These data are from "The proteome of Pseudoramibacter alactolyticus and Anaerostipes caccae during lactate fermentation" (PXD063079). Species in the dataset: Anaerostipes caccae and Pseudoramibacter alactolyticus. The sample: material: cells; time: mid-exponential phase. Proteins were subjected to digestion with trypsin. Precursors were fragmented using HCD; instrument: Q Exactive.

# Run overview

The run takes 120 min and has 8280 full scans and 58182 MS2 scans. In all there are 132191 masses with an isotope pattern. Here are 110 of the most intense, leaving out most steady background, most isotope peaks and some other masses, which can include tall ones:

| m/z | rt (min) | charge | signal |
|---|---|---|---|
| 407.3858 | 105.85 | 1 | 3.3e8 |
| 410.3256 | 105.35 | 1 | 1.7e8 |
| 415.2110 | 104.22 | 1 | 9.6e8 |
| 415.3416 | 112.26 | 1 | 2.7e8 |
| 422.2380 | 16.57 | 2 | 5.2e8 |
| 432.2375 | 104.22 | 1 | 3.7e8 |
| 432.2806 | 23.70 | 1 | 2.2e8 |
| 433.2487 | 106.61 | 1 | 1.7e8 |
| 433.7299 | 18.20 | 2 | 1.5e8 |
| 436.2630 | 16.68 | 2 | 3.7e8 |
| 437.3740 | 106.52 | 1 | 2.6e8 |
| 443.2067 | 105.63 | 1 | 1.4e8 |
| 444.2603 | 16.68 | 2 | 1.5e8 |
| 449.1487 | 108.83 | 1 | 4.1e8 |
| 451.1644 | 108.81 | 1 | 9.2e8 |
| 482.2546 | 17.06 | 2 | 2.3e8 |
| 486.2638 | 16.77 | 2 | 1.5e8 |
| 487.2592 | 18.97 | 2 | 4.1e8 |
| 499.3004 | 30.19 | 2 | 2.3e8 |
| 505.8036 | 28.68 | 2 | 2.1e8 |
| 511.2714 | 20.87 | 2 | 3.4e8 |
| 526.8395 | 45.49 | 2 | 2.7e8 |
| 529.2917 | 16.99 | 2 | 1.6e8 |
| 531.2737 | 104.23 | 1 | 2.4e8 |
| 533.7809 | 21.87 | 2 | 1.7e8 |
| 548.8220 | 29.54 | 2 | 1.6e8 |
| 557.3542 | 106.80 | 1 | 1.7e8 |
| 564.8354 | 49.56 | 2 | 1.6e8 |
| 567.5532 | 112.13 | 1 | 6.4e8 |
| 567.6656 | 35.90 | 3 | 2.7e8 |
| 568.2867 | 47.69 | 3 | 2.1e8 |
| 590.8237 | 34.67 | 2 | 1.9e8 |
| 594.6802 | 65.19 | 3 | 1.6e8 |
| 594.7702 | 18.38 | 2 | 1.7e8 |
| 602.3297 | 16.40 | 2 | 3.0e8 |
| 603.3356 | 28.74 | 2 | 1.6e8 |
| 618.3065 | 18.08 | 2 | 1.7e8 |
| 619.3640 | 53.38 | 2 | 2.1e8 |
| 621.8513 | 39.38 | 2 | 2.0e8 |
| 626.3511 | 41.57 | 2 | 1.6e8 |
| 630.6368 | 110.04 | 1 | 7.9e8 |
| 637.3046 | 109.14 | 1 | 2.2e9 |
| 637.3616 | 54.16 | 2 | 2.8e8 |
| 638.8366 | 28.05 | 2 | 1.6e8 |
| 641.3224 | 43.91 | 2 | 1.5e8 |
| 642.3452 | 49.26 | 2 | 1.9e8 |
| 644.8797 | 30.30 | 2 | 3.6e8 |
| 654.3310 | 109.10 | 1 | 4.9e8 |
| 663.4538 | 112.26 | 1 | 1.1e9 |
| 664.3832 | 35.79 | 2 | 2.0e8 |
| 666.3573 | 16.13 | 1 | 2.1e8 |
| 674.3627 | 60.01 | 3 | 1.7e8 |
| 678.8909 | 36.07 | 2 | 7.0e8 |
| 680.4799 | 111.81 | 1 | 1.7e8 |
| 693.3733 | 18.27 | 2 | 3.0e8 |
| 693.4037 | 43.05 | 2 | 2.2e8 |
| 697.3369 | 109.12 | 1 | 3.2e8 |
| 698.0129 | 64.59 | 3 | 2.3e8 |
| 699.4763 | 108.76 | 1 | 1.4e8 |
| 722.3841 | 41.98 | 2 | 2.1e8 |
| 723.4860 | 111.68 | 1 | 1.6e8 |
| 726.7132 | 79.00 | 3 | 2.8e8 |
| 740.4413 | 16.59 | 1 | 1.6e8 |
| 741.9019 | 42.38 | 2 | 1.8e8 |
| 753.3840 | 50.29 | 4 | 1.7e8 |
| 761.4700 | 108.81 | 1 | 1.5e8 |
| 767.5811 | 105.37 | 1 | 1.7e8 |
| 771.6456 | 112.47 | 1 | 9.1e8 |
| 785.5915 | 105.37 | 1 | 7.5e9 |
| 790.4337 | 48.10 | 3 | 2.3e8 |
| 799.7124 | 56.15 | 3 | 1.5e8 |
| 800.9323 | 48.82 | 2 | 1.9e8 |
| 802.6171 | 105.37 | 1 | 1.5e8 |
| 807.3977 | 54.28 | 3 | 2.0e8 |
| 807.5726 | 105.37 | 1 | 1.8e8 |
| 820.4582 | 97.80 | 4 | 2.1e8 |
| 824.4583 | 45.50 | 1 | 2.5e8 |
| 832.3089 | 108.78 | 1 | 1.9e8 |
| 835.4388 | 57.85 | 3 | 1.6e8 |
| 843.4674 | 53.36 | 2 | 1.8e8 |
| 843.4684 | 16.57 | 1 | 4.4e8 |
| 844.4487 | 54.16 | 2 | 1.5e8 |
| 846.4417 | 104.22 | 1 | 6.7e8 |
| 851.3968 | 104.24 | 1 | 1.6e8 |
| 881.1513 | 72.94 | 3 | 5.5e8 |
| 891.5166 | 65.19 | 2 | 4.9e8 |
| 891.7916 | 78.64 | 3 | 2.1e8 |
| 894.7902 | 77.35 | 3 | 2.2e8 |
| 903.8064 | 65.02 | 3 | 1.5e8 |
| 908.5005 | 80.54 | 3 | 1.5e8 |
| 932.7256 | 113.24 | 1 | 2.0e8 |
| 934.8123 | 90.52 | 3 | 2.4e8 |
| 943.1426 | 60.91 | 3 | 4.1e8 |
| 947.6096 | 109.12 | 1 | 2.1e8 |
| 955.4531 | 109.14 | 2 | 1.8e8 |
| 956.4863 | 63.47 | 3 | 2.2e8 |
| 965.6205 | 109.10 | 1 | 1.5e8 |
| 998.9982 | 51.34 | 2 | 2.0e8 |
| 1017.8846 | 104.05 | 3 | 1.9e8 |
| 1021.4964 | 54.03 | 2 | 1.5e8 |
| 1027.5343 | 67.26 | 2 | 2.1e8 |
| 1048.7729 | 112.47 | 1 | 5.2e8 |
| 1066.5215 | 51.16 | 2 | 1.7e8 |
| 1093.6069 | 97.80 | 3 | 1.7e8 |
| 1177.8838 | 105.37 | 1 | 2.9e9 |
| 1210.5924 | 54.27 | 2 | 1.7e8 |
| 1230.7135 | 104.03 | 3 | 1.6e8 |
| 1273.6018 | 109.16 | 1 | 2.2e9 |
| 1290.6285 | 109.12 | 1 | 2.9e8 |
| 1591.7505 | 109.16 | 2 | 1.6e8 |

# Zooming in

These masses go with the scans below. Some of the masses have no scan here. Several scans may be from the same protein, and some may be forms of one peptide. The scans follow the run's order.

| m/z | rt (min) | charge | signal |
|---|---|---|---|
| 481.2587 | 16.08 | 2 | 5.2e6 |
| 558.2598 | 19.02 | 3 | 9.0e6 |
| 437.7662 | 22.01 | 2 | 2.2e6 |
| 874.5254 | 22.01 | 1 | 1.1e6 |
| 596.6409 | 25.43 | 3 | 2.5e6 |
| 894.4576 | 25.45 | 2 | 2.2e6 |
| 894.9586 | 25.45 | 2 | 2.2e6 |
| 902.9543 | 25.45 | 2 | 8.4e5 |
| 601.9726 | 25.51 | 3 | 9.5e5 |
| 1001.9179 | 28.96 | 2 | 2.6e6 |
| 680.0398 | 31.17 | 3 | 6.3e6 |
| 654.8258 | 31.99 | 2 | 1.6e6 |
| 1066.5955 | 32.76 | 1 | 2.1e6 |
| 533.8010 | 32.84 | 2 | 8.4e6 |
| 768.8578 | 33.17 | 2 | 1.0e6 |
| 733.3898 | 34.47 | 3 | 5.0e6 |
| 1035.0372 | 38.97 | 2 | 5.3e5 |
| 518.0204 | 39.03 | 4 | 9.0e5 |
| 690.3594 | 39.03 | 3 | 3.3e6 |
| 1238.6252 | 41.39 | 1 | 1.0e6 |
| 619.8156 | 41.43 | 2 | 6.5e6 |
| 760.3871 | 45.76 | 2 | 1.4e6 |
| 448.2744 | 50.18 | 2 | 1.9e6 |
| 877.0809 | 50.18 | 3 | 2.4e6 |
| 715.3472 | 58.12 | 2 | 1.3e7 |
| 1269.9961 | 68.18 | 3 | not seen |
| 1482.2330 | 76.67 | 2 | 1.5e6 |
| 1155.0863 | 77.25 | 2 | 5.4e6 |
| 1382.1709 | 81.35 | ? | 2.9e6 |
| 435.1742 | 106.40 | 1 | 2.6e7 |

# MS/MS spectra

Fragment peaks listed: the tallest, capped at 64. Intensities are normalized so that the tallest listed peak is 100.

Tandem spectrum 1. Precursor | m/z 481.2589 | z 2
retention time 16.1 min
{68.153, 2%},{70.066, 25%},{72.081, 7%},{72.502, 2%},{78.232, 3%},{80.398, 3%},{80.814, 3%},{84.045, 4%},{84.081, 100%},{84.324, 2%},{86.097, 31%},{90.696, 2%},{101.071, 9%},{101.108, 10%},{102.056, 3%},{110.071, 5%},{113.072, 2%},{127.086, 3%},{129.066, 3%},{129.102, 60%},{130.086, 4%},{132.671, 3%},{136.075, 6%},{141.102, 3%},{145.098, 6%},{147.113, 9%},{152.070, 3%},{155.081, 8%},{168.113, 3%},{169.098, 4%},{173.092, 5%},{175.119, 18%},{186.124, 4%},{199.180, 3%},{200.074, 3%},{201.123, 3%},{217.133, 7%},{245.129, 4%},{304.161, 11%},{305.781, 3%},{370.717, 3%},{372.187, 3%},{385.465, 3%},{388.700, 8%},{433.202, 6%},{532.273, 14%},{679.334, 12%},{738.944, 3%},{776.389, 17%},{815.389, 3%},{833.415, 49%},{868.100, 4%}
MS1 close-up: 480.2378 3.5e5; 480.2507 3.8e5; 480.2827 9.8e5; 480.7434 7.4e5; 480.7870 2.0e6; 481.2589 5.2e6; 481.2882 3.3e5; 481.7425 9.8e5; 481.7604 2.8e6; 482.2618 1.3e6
Sequence: KGPFVEER (confidence 99%)
Assigned peaks: 70.07 [imm(P)], 72.08 [imm(V)], 84.05 [imm(E-H2O)], 84.08 [imm(K-NH3)], 101.11 [a_1], 102.06 [imm(E)], 168.11 [b_2-H2O], 169.10 [b_2-NH3], 175.12 [y_1], 186.12 [b_2], 304.16 [y_2], 388.70 [y_6(2+)], 433.20 [y_3], 532.27 [y_4], 679.33 [y_5], 776.39 [y_6], 833.42 [y_7]

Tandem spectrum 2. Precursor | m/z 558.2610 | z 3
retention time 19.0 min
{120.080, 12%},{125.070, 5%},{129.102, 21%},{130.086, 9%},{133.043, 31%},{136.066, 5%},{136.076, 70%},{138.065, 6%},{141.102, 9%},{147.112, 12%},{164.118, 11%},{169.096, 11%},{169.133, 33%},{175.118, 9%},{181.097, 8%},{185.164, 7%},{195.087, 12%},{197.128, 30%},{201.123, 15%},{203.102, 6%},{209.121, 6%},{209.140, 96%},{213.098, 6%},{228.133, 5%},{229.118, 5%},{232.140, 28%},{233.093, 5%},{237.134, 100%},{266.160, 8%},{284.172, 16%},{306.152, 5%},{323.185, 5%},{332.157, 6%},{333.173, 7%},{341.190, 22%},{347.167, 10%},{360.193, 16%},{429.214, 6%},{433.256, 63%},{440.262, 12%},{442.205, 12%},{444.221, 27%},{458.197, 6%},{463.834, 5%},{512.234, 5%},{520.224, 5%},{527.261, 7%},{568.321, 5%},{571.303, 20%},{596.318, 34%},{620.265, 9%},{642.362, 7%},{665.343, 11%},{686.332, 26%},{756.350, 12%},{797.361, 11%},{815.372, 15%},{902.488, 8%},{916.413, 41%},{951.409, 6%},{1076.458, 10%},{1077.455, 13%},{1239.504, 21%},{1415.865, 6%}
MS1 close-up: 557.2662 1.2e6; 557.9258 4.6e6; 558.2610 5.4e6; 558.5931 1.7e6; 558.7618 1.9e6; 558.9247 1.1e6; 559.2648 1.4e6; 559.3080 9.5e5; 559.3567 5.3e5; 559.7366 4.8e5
Sequence: HVPVYC[+57.0215]TEDMVGHK isolated at M+1 (confidence 99%)
Assigned peaks: 129.10 [y_1-H2O], 130.09 [y_1-NH3], 133.04 [imm(C(cam))], 136.08 [imm(Y)], 147.11 [y_1], 169.13 [internal VP-CO], 195.09 [internal GH], 197.13 [internal VP], 209.14 [a_2], 237.13 [b_2], 266.16 [y_2-H2O], 284.17 [y_2], 323.19 [y_3-H2O], 341.19 [y_3], 360.19 [internal PVY], 433.26 [b_4], 440.26 [y_4], 520.22 [internal PVYC[+57.0215]], 568.32 [a_5], 571.30 [y_5], 596.32 [b_5], 620.27 [y_10(2+)], 686.33 [y_6], 756.35 [b_6], 797.36 [y_7-H2O], 815.37 [y_7], 916.41 [y_8], 1076.46 [y_9], 1077.46 [y_9+i], 1239.50 [y_10]

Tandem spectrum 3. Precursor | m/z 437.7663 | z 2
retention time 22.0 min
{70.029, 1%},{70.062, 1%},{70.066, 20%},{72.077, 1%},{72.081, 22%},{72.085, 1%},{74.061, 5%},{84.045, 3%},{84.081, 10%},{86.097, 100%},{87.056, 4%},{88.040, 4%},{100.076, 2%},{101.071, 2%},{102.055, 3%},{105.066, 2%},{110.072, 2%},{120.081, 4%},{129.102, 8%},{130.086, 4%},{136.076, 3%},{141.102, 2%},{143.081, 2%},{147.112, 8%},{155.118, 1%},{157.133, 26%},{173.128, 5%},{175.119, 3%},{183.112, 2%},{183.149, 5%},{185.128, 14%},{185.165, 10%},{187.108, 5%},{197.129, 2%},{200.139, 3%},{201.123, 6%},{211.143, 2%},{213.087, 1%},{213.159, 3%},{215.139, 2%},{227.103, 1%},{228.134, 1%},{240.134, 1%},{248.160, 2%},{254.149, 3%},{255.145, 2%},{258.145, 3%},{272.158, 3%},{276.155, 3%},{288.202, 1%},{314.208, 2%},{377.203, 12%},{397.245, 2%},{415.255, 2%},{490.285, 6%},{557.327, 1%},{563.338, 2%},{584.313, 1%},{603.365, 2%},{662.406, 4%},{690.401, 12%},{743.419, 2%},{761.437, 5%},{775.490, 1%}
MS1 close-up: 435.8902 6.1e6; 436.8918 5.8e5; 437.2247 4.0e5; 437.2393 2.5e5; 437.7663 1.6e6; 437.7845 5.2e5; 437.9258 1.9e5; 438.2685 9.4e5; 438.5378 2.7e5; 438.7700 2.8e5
Sequence: LASLITEK (confidence 99%)
Assigned peaks: 74.06 [imm(T)], 84.05 [imm(E-H2O)], 84.08 [imm(K-NH3)], 86.10 [imm(L/I)], 102.06 [imm(E)], 129.10 [y_1-H2O], 130.09 [y_1-NH3], 147.11 [y_1], 157.13 [a_2], 173.13 [internal SL-CO], 183.11 [internal SL-H2O], 185.13 [b_2], 197.13 [internal IT-H2O], 201.12 [internal SL], 215.14 [internal IT], 254.15 [b_3-H2O], 258.15 [y_2-H2O], 272.16 [b_3], 276.16 [y_2], 314.21 [internal SLI], 377.20 [y_3], 415.26 [internal SLIT], 490.29 [y_4], 603.37 [y_5], 690.40 [y_6], 761.44 [y_7]

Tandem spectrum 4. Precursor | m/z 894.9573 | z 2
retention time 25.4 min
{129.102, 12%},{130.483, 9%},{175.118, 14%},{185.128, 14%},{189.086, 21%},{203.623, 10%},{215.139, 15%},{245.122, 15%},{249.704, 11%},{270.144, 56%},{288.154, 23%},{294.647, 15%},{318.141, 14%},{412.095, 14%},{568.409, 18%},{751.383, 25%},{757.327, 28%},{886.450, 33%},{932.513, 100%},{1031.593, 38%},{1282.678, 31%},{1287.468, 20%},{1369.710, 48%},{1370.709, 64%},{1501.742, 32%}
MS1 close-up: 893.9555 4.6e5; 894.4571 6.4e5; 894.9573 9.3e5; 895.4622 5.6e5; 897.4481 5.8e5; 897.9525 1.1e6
Sequence: STVMSGGHVTNSAISLAR isolated at M+1 (confidence 90%)
Assigned peaks: 175.12 [y_1], 185.13 [internal AI], 189.09 [b_2], 270.14 [b_3-H2O], 288.15 [b_3], 757.33 [b_8], 932.51 [y_9], 1282.68 [y_13], 1369.71 [y_14], 1370.71 [y_14+i]

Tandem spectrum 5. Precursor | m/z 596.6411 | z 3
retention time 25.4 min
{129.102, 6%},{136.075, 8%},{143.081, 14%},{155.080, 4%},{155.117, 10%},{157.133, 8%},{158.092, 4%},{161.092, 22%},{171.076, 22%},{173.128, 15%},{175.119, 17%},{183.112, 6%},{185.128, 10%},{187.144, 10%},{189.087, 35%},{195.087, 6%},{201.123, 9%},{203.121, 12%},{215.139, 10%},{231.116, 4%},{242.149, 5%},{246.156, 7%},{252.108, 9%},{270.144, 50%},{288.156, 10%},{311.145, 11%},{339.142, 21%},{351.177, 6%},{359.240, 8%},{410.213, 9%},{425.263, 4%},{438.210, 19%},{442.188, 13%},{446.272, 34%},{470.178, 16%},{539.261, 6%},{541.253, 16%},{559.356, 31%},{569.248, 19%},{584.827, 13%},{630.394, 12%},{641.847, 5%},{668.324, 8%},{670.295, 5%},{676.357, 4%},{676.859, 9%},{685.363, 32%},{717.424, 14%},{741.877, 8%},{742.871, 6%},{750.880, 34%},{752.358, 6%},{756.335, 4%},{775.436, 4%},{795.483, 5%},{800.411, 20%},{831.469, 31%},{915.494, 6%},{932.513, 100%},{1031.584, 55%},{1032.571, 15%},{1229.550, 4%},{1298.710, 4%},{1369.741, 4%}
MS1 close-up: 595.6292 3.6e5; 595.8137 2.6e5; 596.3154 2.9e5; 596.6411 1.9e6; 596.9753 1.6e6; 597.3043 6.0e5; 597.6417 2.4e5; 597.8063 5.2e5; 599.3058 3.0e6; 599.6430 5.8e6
Sequence: STVMSGGHVTNSAISLAR (confidence 99%)
Assigned peaks: 157.13 [internal AI-CO], 158.09 [y_1-NH3], 161.09 [a_2], 171.08 [b_2-H2O], 173.13 [internal TV-CO], 175.12 [y_1], 183.11 [internal TV-H2O], 185.13 [internal AI], 189.09 [b_2], 195.09 [internal GH], 201.12 [internal TV], 203.12 [internal VM-CO], 231.12 [internal VM], 246.16 [y_2], 252.11 [internal GGH], 270.14 [b_3-H2O], 288.16 [b_3], 339.14 [internal SGGH], 351.18 [internal GGHV], 359.24 [y_3], 446.27 [y_4], 559.36 [y_5], 584.83 [y_11(2+)], 630.39 [y_6], 641.85 [y_13(2+)], 676.36 [y_14-H2O(2+)], 685.36 [y_14(2+)], 717.42 [y_7], 741.88 [y_15-H2O(2+)], 750.88 [y_15(2+)], 800.41 [y_16(2+)], 831.47 [y_8], 915.49 [y_9-NH3], 932.51 [y_9], 1031.58 [y_10], 1229.55 [b_13]

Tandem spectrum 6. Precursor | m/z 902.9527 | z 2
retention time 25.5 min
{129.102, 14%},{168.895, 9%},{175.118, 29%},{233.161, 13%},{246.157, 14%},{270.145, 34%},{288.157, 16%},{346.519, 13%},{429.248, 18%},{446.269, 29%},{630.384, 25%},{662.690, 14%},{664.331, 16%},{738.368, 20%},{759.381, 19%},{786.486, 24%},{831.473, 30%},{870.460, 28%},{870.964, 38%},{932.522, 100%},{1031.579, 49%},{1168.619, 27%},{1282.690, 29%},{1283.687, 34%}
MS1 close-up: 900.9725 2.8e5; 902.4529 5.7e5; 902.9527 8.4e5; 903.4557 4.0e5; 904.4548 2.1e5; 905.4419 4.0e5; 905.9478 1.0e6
Sequence: STVM[+15.9949]SGGHVTNSAISLAR isolated at M+1 (confidence 98%)
Assigned peaks: 175.12 [y_1], 246.16 [y_2], 270.15 [b_3-H2O], 288.16 [b_3], 429.25 [y_4-NH3], 446.27 [y_4], 630.38 [y_6], 831.47 [y_8], 870.46 [parent-CH4SO(2+)], 870.96 [parent-CH4SO(2+)+i], 932.52 [y_9], 1031.58 [y_10], 1282.69 [y_13], 1283.69 [y_13+i]

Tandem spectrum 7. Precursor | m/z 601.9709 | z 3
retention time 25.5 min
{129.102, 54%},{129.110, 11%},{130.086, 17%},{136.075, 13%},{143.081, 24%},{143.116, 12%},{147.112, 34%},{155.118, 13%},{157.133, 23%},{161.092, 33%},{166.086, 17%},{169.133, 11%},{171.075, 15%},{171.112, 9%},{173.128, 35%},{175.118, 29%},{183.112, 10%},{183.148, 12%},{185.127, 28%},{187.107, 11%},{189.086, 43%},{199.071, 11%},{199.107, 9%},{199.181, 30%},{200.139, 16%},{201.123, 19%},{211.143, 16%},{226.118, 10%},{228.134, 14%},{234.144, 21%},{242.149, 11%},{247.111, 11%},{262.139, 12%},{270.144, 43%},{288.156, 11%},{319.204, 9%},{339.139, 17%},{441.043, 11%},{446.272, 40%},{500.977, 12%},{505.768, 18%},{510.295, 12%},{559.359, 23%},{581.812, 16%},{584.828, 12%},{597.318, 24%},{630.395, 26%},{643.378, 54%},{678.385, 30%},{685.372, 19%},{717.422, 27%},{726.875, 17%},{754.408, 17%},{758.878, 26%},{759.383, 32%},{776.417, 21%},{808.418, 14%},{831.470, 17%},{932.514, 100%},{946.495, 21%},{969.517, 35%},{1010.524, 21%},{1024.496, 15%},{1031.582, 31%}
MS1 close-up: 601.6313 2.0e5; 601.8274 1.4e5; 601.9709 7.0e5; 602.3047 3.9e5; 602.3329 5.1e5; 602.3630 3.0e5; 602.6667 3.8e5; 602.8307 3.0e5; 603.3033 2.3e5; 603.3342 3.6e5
Relative to scan 5, the neutral mass is about 15.99 Da heavier. Recurring here: scan 5's y_5, y_6, y_7, y_8, y_9, y_10, y_11(2+) and y_14(2+). Shifted by that mass, divided by the ion's charge: that scan's y_15(2+) to 758.88, y_16(2+) to 808.42.
Sequence: STVM[+15.9949]SGGHVTNSAISLAR (confidence 99%)
Assigned peaks: 161.09 [a_2], 171.08 [b_2-H2O], 175.12 [y_1], 189.09 [b_2], 270.14 [b_3-H2O], 288.16 [b_3], 339.14 [internal SGGH], 446.27 [y_4], 559.36 [y_5], 584.83 [y_11(2+)], 630.40 [y_6], 685.37 [y_14(2+)], 717.42 [y_7], 758.88 [y_15(2+)], 759.38 [y_15(2+)+i], 776.42 [y_16-CH4SO(2+)], 808.42 [y_16(2+)], 831.47 [y_8], 932.51 [y_9], 1031.58 [y_10]

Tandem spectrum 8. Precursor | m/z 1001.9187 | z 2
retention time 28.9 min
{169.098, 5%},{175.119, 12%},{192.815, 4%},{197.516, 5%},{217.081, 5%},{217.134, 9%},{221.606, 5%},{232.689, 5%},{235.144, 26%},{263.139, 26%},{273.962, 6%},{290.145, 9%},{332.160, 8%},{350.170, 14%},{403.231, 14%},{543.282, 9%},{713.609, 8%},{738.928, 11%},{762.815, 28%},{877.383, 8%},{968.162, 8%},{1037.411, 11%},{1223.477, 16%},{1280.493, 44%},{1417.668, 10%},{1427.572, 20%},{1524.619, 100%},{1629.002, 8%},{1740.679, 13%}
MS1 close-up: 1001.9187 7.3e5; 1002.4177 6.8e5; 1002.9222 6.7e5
Sequence: YVSEPFGGEC[+57.0215]C[+57.0215]NAEIDR (confidence 99%)
Assigned peaks: 175.12 [y_1], 217.08 [internal SE], 235.14 [a_2], 263.14 [b_2], 290.15 [y_2], 332.16 [b_3-H2O], 350.17 [b_3], 403.23 [y_3], 762.82 [y_13(2+)], 877.38 [y_7], 1037.41 [y_8], 1223.48 [y_10], 1280.49 [y_11], 1427.57 [y_12], 1524.62 [y_13], 1740.68 [y_15]

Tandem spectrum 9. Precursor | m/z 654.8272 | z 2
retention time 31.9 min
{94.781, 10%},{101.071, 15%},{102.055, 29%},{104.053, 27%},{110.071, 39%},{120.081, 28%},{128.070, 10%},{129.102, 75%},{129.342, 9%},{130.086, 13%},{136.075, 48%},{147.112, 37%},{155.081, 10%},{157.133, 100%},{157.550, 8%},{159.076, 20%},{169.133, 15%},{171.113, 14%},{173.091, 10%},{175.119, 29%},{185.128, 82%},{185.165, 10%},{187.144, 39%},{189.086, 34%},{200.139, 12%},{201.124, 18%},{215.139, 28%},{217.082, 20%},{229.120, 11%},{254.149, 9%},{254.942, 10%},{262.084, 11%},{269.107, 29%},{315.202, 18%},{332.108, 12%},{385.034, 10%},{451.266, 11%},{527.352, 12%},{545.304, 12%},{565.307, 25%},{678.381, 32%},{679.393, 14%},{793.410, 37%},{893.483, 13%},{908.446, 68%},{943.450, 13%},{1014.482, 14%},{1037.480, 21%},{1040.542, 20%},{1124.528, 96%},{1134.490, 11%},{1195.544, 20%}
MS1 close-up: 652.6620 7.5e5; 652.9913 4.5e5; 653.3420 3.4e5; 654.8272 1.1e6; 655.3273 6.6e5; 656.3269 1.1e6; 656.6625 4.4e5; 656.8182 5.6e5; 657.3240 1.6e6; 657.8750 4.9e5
Sequence: LASEDDLNRLY (confidence 99%)
Assigned peaks: 102.06 [imm(E)], 136.08 [imm(Y)], 157.13 [a_2], 159.08 [internal AS], 185.13 [b_2], 189.09 [internal SE-CO], 201.12 [internal DL-CO], 217.08 [internal SE], 229.12 [internal DL], 254.15 [b_3-H2O], 332.11 [internal SED], 451.27 [y_3], 565.31 [y_4], 678.38 [y_5], 793.41 [y_6], 908.45 [y_7], 1014.48 [b_9], 1037.48 [y_8], 1124.53 [y_9], 1195.54 [y_10]

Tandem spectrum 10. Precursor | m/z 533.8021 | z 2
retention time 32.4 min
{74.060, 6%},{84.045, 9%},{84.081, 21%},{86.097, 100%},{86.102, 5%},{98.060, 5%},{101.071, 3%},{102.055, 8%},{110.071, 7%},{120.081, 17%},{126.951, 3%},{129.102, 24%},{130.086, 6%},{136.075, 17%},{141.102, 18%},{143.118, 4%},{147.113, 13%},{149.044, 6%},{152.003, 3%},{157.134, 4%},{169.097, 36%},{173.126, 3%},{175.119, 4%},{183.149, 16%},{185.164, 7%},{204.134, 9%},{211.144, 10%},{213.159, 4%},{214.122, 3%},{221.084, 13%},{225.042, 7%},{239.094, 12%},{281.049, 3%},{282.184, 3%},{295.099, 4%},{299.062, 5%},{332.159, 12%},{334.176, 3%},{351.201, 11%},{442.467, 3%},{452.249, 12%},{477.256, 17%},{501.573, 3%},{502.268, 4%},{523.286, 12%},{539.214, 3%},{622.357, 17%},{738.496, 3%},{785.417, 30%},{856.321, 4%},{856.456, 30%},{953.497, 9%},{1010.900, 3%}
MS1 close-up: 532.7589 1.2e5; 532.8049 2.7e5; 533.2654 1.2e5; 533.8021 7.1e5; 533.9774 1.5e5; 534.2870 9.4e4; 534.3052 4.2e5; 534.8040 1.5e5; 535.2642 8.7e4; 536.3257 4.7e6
Sequence: LPAYVATFGK (confidence 99%)
Assigned peaks: 74.06 [imm(T)], 84.08 [imm(K-NH3)], 86.10 [imm(L/I)], 120.08 [imm(F)], 129.10 [y_1-H2O], 130.09 [y_1-NH3], 136.08 [imm(Y)], 141.10 [internal PA-CO], 147.11 [y_1], 169.10 [internal PA], 183.15 [a_2], 204.13 [y_2], 211.14 [b_2], 282.18 [b_3], 332.16 [internal PAY], 334.18 [y_3-NH3], 351.20 [y_3], 452.25 [y_4], 477.26 [y_9(2+)], 502.27 [internal PAYVA], 523.29 [y_5], 622.36 [y_6], 785.42 [y_7], 856.46 [y_8], 953.50 [y_9]

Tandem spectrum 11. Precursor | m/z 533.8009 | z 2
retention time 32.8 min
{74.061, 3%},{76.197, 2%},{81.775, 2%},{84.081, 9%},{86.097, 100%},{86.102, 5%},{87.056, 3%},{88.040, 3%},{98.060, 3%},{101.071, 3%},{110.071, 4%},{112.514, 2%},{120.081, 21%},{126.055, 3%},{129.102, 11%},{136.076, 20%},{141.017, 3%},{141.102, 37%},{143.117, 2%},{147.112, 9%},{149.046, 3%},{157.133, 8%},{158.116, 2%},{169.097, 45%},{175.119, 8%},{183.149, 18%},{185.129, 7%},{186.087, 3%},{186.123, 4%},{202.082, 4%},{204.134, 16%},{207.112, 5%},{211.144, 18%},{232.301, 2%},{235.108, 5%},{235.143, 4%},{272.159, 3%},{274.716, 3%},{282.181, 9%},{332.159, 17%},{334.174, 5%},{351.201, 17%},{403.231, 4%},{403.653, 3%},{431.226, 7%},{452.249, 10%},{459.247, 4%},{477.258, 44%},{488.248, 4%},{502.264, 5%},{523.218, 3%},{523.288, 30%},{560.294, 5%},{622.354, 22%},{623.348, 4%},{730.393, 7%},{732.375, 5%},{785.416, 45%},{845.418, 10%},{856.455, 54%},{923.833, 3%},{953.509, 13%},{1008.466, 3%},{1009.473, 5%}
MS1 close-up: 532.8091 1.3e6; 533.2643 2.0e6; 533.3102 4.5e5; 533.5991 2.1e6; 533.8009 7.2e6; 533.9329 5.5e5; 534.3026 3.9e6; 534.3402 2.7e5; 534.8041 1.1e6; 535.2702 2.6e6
The same precursor as scan 10 and at about the same time. Shared peaks include that scan's y_3, y_4, y_5, y_6, y_7, y_8, y_9 and y_9(2+).
Sequence: LPAYVATFGK (confidence 99%)
Assigned peaks: 74.06 [imm(T)], 84.08 [imm(K-NH3)], 86.10 [imm(L/I)], 120.08 [imm(F)], 129.10 [y_1-H2O], 136.08 [imm(Y)], 141.10 [internal PA-CO], 147.11 [y_1], 169.10 [internal PA], 183.15 [a_2], 186.12 [y_2-H2O], 204.13 [y_2], 207.11 [internal AY-CO], 211.14 [b_2], 235.11 [internal AY], 272.16 [internal VAT], 282.18 [b_3], 332.16 [internal PAY], 334.17 [y_3-NH3], 351.20 [y_3], 431.23 [internal PAYV], 452.25 [y_4], 477.26 [y_9(2+)], 502.26 [internal PAYVA], 523.29 [y_5], 622.35 [y_6], 785.42 [y_7], 856.46 [y_8], 953.51 [y_9]

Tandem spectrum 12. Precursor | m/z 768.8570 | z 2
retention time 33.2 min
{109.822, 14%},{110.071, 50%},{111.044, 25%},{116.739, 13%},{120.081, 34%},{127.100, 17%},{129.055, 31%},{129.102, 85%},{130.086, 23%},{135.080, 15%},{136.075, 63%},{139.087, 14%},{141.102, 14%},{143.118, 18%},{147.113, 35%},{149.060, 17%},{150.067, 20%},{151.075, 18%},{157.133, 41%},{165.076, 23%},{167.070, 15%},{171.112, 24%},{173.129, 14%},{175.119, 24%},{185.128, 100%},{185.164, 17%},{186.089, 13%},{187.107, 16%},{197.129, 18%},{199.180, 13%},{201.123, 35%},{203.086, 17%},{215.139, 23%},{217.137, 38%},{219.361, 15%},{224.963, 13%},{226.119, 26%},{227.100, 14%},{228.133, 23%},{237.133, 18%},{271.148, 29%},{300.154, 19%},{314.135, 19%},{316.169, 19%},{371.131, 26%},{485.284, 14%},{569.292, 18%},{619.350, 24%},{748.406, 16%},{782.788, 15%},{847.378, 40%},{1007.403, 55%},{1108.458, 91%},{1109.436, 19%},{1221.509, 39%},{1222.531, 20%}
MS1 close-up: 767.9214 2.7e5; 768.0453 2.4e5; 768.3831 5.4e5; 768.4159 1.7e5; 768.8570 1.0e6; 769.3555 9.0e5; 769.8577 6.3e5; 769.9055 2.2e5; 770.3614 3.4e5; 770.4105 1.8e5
Sequence: IAMLTC[+57.0215]YDYSTAK (confidence 95%)
Assigned peaks: 129.10 [y_1-H2O], 130.09 [y_1-NH3], 136.08 [imm(Y)], 147.11 [y_1], 157.13 [a_2], 185.13 [b_2], 201.12 [y_2-NH3], 316.17 [b_3], 569.29 [y_5], 847.38 [y_7], 1007.40 [y_8], 1108.46 [y_9]

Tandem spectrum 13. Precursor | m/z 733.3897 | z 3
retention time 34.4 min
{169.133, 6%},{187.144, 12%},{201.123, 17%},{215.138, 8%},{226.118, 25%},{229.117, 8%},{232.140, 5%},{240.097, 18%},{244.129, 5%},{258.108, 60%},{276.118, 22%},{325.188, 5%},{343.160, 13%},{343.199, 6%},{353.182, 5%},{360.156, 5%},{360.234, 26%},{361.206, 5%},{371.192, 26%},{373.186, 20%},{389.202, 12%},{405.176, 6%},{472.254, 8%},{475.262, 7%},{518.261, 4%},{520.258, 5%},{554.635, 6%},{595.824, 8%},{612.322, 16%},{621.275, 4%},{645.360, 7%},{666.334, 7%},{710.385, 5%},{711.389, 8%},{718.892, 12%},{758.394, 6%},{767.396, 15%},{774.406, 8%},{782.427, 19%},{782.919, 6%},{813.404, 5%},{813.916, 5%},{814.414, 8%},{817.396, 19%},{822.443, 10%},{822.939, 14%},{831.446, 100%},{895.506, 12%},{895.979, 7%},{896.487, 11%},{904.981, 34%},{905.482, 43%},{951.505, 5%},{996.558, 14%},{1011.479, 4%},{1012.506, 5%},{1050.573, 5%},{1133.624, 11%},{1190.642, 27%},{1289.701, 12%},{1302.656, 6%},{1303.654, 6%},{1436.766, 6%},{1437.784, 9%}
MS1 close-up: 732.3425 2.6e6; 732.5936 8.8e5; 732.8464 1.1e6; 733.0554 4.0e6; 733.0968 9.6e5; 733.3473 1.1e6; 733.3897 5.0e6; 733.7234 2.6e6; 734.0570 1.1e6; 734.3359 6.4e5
Sequence: SSTIFPQFVGHTIAVHDGRK isolated at M+1 (confidence 99%)
Assigned peaks: 187.14 [internal TI-CO], 215.14 [internal TI], 226.12 [internal PQ], 258.11 [b_3-H2O], 276.12 [b_3], 360.23 [y_3], 361.21 [a_4], 371.19 [b_4-H2O], 373.19 [internal FPQ], 389.20 [b_4], 472.25 [internal PQFV], 475.26 [y_4], 518.26 [b_5-H2O], 520.26 [internal FPQF], 595.82 [y_11(2+)], 612.32 [y_5], 645.36 [y_12(2+)], 666.33 [internal PQFVGH], 710.39 [y_13-NH3(2+)], 711.39 [y_6], 718.89 [y_13(2+)], 774.41 [y_14-NH3(2+)], 782.43 [y_7], 782.92 [y_14(2+)], 822.44 [y_15-H2O(2+)], 822.94 [y_15-NH3(2+)], 831.45 [y_15(2+)], 895.51 [y_8], 895.98 [y_16-H2O(2+)], 896.49 [y_16-H2O(2+)+i], 904.98 [y_16(2+)], 905.48 [y_16(2+)+i], 996.56 [y_9], 1133.62 [y_10], 1190.64 [y_11], 1289.70 [y_12], 1302.66 [b_12], 1303.65 [b_12+i], 1436.77 [y_13]

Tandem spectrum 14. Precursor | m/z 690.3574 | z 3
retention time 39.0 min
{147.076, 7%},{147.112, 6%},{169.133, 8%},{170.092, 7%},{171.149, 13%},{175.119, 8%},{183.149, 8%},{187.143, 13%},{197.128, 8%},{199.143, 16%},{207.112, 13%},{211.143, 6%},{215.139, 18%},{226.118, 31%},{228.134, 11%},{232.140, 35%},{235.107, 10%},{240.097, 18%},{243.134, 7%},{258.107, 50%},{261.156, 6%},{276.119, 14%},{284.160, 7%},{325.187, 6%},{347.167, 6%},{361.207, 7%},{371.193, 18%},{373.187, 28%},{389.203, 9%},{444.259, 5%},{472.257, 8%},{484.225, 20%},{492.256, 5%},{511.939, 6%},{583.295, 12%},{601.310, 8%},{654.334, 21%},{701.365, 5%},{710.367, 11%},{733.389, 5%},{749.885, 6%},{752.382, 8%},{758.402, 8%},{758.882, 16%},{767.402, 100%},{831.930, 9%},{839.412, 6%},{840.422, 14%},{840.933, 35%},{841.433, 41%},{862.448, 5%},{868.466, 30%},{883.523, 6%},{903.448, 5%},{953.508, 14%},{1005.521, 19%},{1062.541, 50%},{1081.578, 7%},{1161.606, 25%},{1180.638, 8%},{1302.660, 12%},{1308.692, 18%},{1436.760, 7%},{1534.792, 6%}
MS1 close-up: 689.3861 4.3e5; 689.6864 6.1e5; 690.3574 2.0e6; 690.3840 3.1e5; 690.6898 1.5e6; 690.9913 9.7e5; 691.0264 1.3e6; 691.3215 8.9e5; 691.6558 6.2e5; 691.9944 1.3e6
Sequence: SSTIFPQFVGHTIAVHDGR (confidence 99%)
Assigned peaks: 147.08 [a_2], 175.12 [y_1], 187.14 [internal TI-CO], 197.13 [internal TI-H2O], 215.14 [internal TI], 226.12 [internal PQ], 232.14 [y_2], 258.11 [b_3-H2O], 276.12 [b_3], 347.17 [y_3], 361.21 [a_4], 371.19 [b_4-H2O], 373.19 [internal FPQ], 389.20 [b_4], 472.26 [internal PQFV], 484.23 [y_4], 583.30 [y_5], 601.31 [b_11(2+)], 654.33 [y_6], 710.37 [y_13-NH3(2+)], 758.40 [y_14-H2O(2+)], 758.88 [y_14-NH3(2+)], 831.93 [y_15-H2O(2+)], 840.93 [y_15(2+)], 841.43 [y_15(2+)+i], 868.47 [y_8], 1005.52 [y_9], 1062.54 [y_10], 1161.61 [y_11], 1302.66 [b_12], 1308.69 [y_12]

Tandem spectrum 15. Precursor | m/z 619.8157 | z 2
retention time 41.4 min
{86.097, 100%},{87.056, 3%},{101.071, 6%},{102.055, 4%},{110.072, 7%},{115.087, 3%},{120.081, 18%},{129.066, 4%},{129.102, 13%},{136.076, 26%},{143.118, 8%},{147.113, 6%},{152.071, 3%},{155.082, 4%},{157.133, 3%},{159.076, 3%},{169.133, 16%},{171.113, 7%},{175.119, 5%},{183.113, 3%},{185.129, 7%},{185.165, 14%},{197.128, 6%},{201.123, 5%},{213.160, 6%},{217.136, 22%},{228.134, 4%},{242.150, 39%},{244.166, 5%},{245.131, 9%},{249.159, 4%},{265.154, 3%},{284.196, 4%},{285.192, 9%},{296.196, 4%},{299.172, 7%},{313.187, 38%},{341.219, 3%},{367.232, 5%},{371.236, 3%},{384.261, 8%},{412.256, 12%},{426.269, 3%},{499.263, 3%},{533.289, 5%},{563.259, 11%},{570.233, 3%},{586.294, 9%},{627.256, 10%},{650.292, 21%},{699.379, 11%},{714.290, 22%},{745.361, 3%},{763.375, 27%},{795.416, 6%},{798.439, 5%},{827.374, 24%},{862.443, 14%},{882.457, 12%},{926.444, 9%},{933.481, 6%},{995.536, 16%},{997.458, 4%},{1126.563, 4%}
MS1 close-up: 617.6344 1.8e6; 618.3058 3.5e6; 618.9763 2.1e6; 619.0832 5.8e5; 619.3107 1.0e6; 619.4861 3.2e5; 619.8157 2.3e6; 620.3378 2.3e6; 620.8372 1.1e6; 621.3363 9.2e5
Sequence: GALAVLSGTM[+15.9949]M[+15.9949]R (confidence 99%)
Assigned peaks: 86.10 [imm(L/I)], 101.07 [a_2], 129.07 [b_2], 175.12 [y_1], 242.15 [b_3], 284.20 [internal LAV], 285.19 [a_4], 313.19 [b_4], 384.26 [a_5], 412.26 [b_5], 563.26 [y_5-CH4SO], 570.23 [y_4], 627.26 [y_5], 650.29 [y_6-CH4SO], 714.29 [y_6], 763.38 [y_7-CH4SO], 827.37 [y_7], 862.44 [y_8-CH4SO], 926.44 [y_8], 933.48 [y_9-CH4SO]

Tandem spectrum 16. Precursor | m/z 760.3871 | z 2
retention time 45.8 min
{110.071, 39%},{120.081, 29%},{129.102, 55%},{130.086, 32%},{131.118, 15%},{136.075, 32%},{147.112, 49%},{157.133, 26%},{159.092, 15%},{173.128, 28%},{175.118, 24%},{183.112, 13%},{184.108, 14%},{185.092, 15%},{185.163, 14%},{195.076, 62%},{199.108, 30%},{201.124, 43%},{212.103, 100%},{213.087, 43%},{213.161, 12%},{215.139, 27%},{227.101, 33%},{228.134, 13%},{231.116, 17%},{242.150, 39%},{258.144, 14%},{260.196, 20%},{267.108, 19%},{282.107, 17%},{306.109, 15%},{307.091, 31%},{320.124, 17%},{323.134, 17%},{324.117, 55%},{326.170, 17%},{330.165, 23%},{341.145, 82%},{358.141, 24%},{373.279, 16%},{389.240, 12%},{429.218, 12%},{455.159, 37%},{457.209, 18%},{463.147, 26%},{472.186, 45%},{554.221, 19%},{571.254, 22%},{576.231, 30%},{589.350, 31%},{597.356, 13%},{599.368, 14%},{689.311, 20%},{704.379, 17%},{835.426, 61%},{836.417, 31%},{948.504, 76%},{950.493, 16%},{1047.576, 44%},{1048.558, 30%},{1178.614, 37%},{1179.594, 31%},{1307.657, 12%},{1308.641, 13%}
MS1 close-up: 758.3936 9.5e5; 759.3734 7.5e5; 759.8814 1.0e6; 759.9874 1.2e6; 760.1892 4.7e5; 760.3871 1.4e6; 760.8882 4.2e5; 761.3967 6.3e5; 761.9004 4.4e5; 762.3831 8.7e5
Sequence: NPEMVIMDTDIIK isolated at M+1 (confidence 99%)
Assigned peaks: 129.10 [y_1-H2O], 130.09 [y_1-NH3], 147.11 [y_1], 184.11 [a_2], 185.16 [internal VI-CO], 195.08 [b_2-NH3], 199.11 [internal PE-CO], 212.10 [b_2], 213.16 [internal VI], 227.10 [internal PE], 231.12 [internal MV], 260.20 [y_2], 323.13 [b_3-H2O], 324.12 [b_3-NH3], 330.17 [internal TDI], 341.15 [b_3], 358.14 [internal PEM], 373.28 [y_3], 455.16 [b_4-NH3], 457.21 [internal PEMV], 463.15 [internal MDTD], 472.19 [b_4], 554.22 [b_5-NH3], 571.25 [b_5], 589.35 [y_5], 704.38 [y_6], 835.43 [y_7], 948.50 [y_8], 1047.58 [y_9], 1178.61 [y_10], 1307.66 [y_11]

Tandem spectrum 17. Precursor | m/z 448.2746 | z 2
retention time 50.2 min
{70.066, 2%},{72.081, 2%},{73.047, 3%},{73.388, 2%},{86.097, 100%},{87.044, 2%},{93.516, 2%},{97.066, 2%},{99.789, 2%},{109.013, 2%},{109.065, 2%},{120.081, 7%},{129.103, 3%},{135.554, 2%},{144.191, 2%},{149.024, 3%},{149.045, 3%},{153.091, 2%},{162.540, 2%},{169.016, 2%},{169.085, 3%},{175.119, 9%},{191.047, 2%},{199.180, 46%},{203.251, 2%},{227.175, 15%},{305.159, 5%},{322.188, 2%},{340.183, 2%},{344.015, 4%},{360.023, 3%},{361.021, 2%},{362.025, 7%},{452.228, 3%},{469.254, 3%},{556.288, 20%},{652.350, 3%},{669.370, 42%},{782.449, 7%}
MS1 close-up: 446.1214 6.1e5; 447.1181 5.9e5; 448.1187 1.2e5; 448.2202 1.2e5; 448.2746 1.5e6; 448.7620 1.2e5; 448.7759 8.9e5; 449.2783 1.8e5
Sequence: LLLSFFR (confidence 99%)
Assigned peaks: 86.10 [imm(L/I)], 120.08 [imm(F)], 175.12 [y_1], 199.18 [a_2], 227.18 [b_2], 305.16 [y_2-NH3], 322.19 [y_2], 452.23 [y_3-NH3], 469.25 [y_3], 556.29 [y_4], 652.35 [y_5-NH3], 669.37 [y_5], 782.45 [y_6]

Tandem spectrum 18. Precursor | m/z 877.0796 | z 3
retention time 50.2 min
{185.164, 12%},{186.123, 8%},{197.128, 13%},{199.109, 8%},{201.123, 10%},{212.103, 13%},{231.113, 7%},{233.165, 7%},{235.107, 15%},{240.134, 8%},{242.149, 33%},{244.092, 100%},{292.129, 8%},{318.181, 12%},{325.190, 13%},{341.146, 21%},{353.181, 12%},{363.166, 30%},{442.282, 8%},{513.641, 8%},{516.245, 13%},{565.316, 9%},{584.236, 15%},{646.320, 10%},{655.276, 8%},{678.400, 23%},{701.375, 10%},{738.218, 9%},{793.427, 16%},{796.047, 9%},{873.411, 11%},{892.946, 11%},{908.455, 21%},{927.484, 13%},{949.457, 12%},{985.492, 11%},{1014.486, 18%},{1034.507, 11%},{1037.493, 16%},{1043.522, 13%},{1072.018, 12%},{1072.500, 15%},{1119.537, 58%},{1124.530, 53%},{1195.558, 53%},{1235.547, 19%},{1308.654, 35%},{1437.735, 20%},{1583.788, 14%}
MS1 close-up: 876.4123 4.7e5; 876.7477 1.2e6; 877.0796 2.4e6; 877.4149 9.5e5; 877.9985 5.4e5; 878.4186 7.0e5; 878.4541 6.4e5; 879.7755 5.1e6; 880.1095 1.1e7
Sequence: AGDFPNENEAFKLASEDDLNRLY isolated at M+1 (confidence 98%)
Assigned peaks: 212.10 [internal PN], 244.09 [b_3], 341.15 [internal PNE], 565.32 [y_4], 584.24 [b_6-H2O], 646.32 [y_11-NH3(2+)], 655.28 [internal PNENEA], 678.40 [y_5], 793.43 [y_6], 908.46 [y_7], 949.46 [y_16(2+)], 1037.49 [y_8], 1119.54 [y_19(2+)], 1124.53 [y_9], 1195.56 [y_10], 1308.65 [y_11], 1583.79 [y_13]

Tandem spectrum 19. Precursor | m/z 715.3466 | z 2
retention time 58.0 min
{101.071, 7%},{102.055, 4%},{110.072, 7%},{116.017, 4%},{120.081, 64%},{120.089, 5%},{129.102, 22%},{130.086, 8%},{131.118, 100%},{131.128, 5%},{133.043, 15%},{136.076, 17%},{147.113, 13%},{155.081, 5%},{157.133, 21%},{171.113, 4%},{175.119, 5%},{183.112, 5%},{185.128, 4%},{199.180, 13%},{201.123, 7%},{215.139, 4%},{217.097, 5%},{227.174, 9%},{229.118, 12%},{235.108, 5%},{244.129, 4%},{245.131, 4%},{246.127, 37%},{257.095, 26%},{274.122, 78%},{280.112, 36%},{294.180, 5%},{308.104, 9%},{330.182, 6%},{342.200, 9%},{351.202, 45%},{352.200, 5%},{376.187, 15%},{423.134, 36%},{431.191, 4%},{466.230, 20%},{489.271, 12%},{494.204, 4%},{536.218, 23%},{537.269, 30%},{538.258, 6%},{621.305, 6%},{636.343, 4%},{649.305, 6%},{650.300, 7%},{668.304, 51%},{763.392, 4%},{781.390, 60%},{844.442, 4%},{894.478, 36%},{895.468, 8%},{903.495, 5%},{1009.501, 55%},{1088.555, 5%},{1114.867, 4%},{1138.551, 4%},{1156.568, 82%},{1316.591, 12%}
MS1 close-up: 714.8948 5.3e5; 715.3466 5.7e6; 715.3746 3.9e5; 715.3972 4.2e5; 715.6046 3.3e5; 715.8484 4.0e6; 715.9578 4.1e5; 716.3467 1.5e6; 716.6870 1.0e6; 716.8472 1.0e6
Sequence: LC[+57.0215]FDILMADGFK (confidence 99%)
Assigned peaks: 120.08 [imm(F)], 129.10 [y_1-H2O], 130.09 [y_1-NH3], 133.04 [imm(C(cam))], 147.11 [y_1], 199.18 [internal IL-CO], 201.12 [internal DI-CO], 227.17 [internal IL], 229.12 [internal DI], 245.13 [internal LM], 246.13 [a_2], 274.12 [b_2], 280.11 [internal C[+57.0215]F-CO], 294.18 [y_2], 308.10 [internal C[+57.0215]F], 342.20 [internal DIL], 351.20 [y_3], 376.19 [internal FDI], 423.13 [internal C[+57.0215]FD], 466.23 [y_4], 489.27 [internal FDIL], 536.22 [b_4], 537.27 [y_5], 621.31 [a_5], 649.31 [b_5], 650.30 [y_6-H2O], 668.30 [y_6], 781.39 [y_7], 894.48 [y_8], 1009.50 [y_9], 1138.55 [y_10-H2O], 1156.57 [y_10], 1316.59 [y_11]

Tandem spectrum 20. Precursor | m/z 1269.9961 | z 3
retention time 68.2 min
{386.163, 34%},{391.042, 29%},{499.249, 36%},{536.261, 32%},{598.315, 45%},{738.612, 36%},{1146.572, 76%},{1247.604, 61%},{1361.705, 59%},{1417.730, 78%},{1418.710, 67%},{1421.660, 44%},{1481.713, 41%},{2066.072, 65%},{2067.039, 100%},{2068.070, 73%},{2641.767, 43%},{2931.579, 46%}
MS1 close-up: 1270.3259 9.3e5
Sequence: LEGGAAVC[+57.0215]SQIGAITAAGIPVMAHLGLTPQSVNAFGGNR isolated at M+2 (confidence 60%)
Assigned peaks: 499.25 [b_6], 598.32 [b_7], 1146.57 [y_11], 1247.60 [y_12], 1417.73 [y_14], 2066.07 [y_20], 2068.07 [b_22]

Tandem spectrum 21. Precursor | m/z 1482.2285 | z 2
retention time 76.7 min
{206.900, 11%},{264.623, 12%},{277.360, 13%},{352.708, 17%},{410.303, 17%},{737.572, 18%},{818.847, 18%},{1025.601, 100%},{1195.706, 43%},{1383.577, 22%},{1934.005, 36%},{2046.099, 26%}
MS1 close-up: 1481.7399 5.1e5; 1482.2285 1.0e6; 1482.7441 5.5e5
Sequence: SEDELDEVLDFC[+57.0215]TTLGLPVNLEGLGVK isolated at M+1 (confidence 60%)
Assigned peaks: 1025.60 [y_10], 1195.71 [y_12], 2046.10 [y_19]

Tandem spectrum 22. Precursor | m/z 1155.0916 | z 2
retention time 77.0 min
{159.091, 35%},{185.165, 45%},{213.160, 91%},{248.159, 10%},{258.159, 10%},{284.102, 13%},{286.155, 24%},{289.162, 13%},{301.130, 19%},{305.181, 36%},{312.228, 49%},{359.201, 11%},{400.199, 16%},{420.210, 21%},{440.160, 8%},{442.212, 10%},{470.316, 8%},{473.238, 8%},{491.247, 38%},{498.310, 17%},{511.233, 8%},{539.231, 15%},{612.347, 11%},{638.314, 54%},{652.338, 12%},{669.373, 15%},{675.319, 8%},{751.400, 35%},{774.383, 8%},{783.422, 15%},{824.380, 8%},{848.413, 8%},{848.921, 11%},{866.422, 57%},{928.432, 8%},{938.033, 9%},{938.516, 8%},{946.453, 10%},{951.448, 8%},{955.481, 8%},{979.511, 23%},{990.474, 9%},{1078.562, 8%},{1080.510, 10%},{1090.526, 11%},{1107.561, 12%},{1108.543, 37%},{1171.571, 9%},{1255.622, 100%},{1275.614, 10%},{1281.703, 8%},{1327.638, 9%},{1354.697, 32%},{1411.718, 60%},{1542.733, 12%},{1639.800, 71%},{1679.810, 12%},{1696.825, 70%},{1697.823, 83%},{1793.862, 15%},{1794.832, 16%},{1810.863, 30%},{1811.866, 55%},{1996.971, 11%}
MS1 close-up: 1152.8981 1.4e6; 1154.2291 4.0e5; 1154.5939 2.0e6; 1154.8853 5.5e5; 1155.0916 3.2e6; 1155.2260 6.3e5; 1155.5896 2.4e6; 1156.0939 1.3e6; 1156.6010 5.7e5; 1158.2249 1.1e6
Sequence: unassigned

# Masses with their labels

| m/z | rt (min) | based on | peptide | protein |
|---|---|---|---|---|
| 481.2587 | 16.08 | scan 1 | KGPFVEER | rpsS |
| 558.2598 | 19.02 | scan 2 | HVPVYC[+57.0215]TEDMVGHK isolated at M+1 | rpsS |
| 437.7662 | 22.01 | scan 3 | LASLITEK | panB |
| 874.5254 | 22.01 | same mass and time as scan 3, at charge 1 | LASLITEK | panB |
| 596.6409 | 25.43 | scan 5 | STVMSGGHVTNSAISLAR | Glycerol dehydrogenase (E6MGG2) |
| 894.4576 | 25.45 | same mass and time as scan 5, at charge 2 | STVMSGGHVTNSAISLAR | Glycerol dehydrogenase (E6MGG2) |
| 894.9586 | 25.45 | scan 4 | STVMSGGHVTNSAISLAR isolated at M+1 | Glycerol dehydrogenase (E6MGG2) |
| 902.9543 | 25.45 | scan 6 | STVM[+15.9949]SGGHVTNSAISLAR isolated at M+1 | Glycerol dehydrogenase (E6MGG2) |
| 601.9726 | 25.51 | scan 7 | STVM[+15.9949]SGGHVTNSAISLAR | Glycerol dehydrogenase (E6MGG2) |
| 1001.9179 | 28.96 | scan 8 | YVSEPFGGEC[+57.0215]C[+57.0215]NAEIDR | Glycerol dehydrogenase (E6MGG2) |
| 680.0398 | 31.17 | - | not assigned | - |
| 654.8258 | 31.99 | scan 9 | LASEDDLNRLY | panB |
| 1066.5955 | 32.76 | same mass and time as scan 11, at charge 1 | LPAYVATFGK | Glycerol dehydrogenase (E6MGG2) |
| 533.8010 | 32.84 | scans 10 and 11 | LPAYVATFGK | Glycerol dehydrogenase (E6MGG2) |
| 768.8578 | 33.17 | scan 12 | IAMLTC[+57.0215]YDYSTAK | panB |
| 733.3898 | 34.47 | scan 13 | SSTIFPQFVGHTIAVHDGRK isolated at M+1 | rpsS |
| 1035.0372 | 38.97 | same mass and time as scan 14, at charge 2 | SSTIFPQFVGHTIAVHDGR | rpsS |
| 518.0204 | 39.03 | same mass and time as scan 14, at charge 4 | SSTIFPQFVGHTIAVHDGR | rpsS |
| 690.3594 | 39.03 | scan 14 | SSTIFPQFVGHTIAVHDGR | rpsS |
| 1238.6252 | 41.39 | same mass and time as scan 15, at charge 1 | GALAVLSGTM[+15.9949]M[+15.9949]R | Glycerol dehydrogenase (E6MGG2) |
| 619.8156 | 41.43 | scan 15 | GALAVLSGTM[+15.9949]M[+15.9949]R | Glycerol dehydrogenase (E6MGG2) |
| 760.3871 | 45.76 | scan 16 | NPEMVIMDTDIIK isolated at M+1 | Glycerol dehydrogenase (E6MGG2) |
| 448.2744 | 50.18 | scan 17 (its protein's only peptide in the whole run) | LLLSFFR | Uncharacterized protein (E6MEC8) (rests on one peptide) |
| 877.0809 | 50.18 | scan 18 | AGDFPNENEAFKLASEDDLNRLY isolated at M+1 | panB |
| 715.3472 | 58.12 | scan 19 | LC[+57.0215]FDILMADGFK | Glycerol dehydrogenase (E6MGG2) |
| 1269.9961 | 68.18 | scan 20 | LEGGAAVC[+57.0215]SQIGAITAAGIPVMAHLGLTPQSVNAFGGNR isolated at M+2 (uncertain) | panB, if the peptide is right |
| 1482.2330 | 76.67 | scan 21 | SEDELDEVLDFC[+57.0215]TTLGLPVNLEGLGVK isolated at M+1 (uncertain) | Glycerol dehydrogenase (E6MGG2), if the peptide is right |
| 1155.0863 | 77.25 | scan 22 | not assigned | - |
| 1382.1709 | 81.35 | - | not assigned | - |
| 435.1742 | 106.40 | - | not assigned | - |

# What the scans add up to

- Scans 1, 2, 13 and 14: 4 peptides of Small ribosomal subunit protein uS19 (rpsS, E6MHM2). These scans cover residues 7-14 and 37-70 of its 92 residues.
- Scans 3, 9, 12 and 18: 4 peptides of 3-methyl-2-oxobutanoate hydroxymethyltransferase (panB, E6MED6). These scans cover residues 18-30, 188-195 and 254-276 of its 276 residues. Scan 20 may belong here too.
- Scans 4, 5, 6, 7, 8, 10, 11, 15, 16 and 19: 6 peptides of Glycerol dehydrogenase (HMP0721_1095, E6MGG2). These scans cover residues 21-42, 59-75, 146-158 and 187-216 of its 366 residues. Scan 21 may belong here too.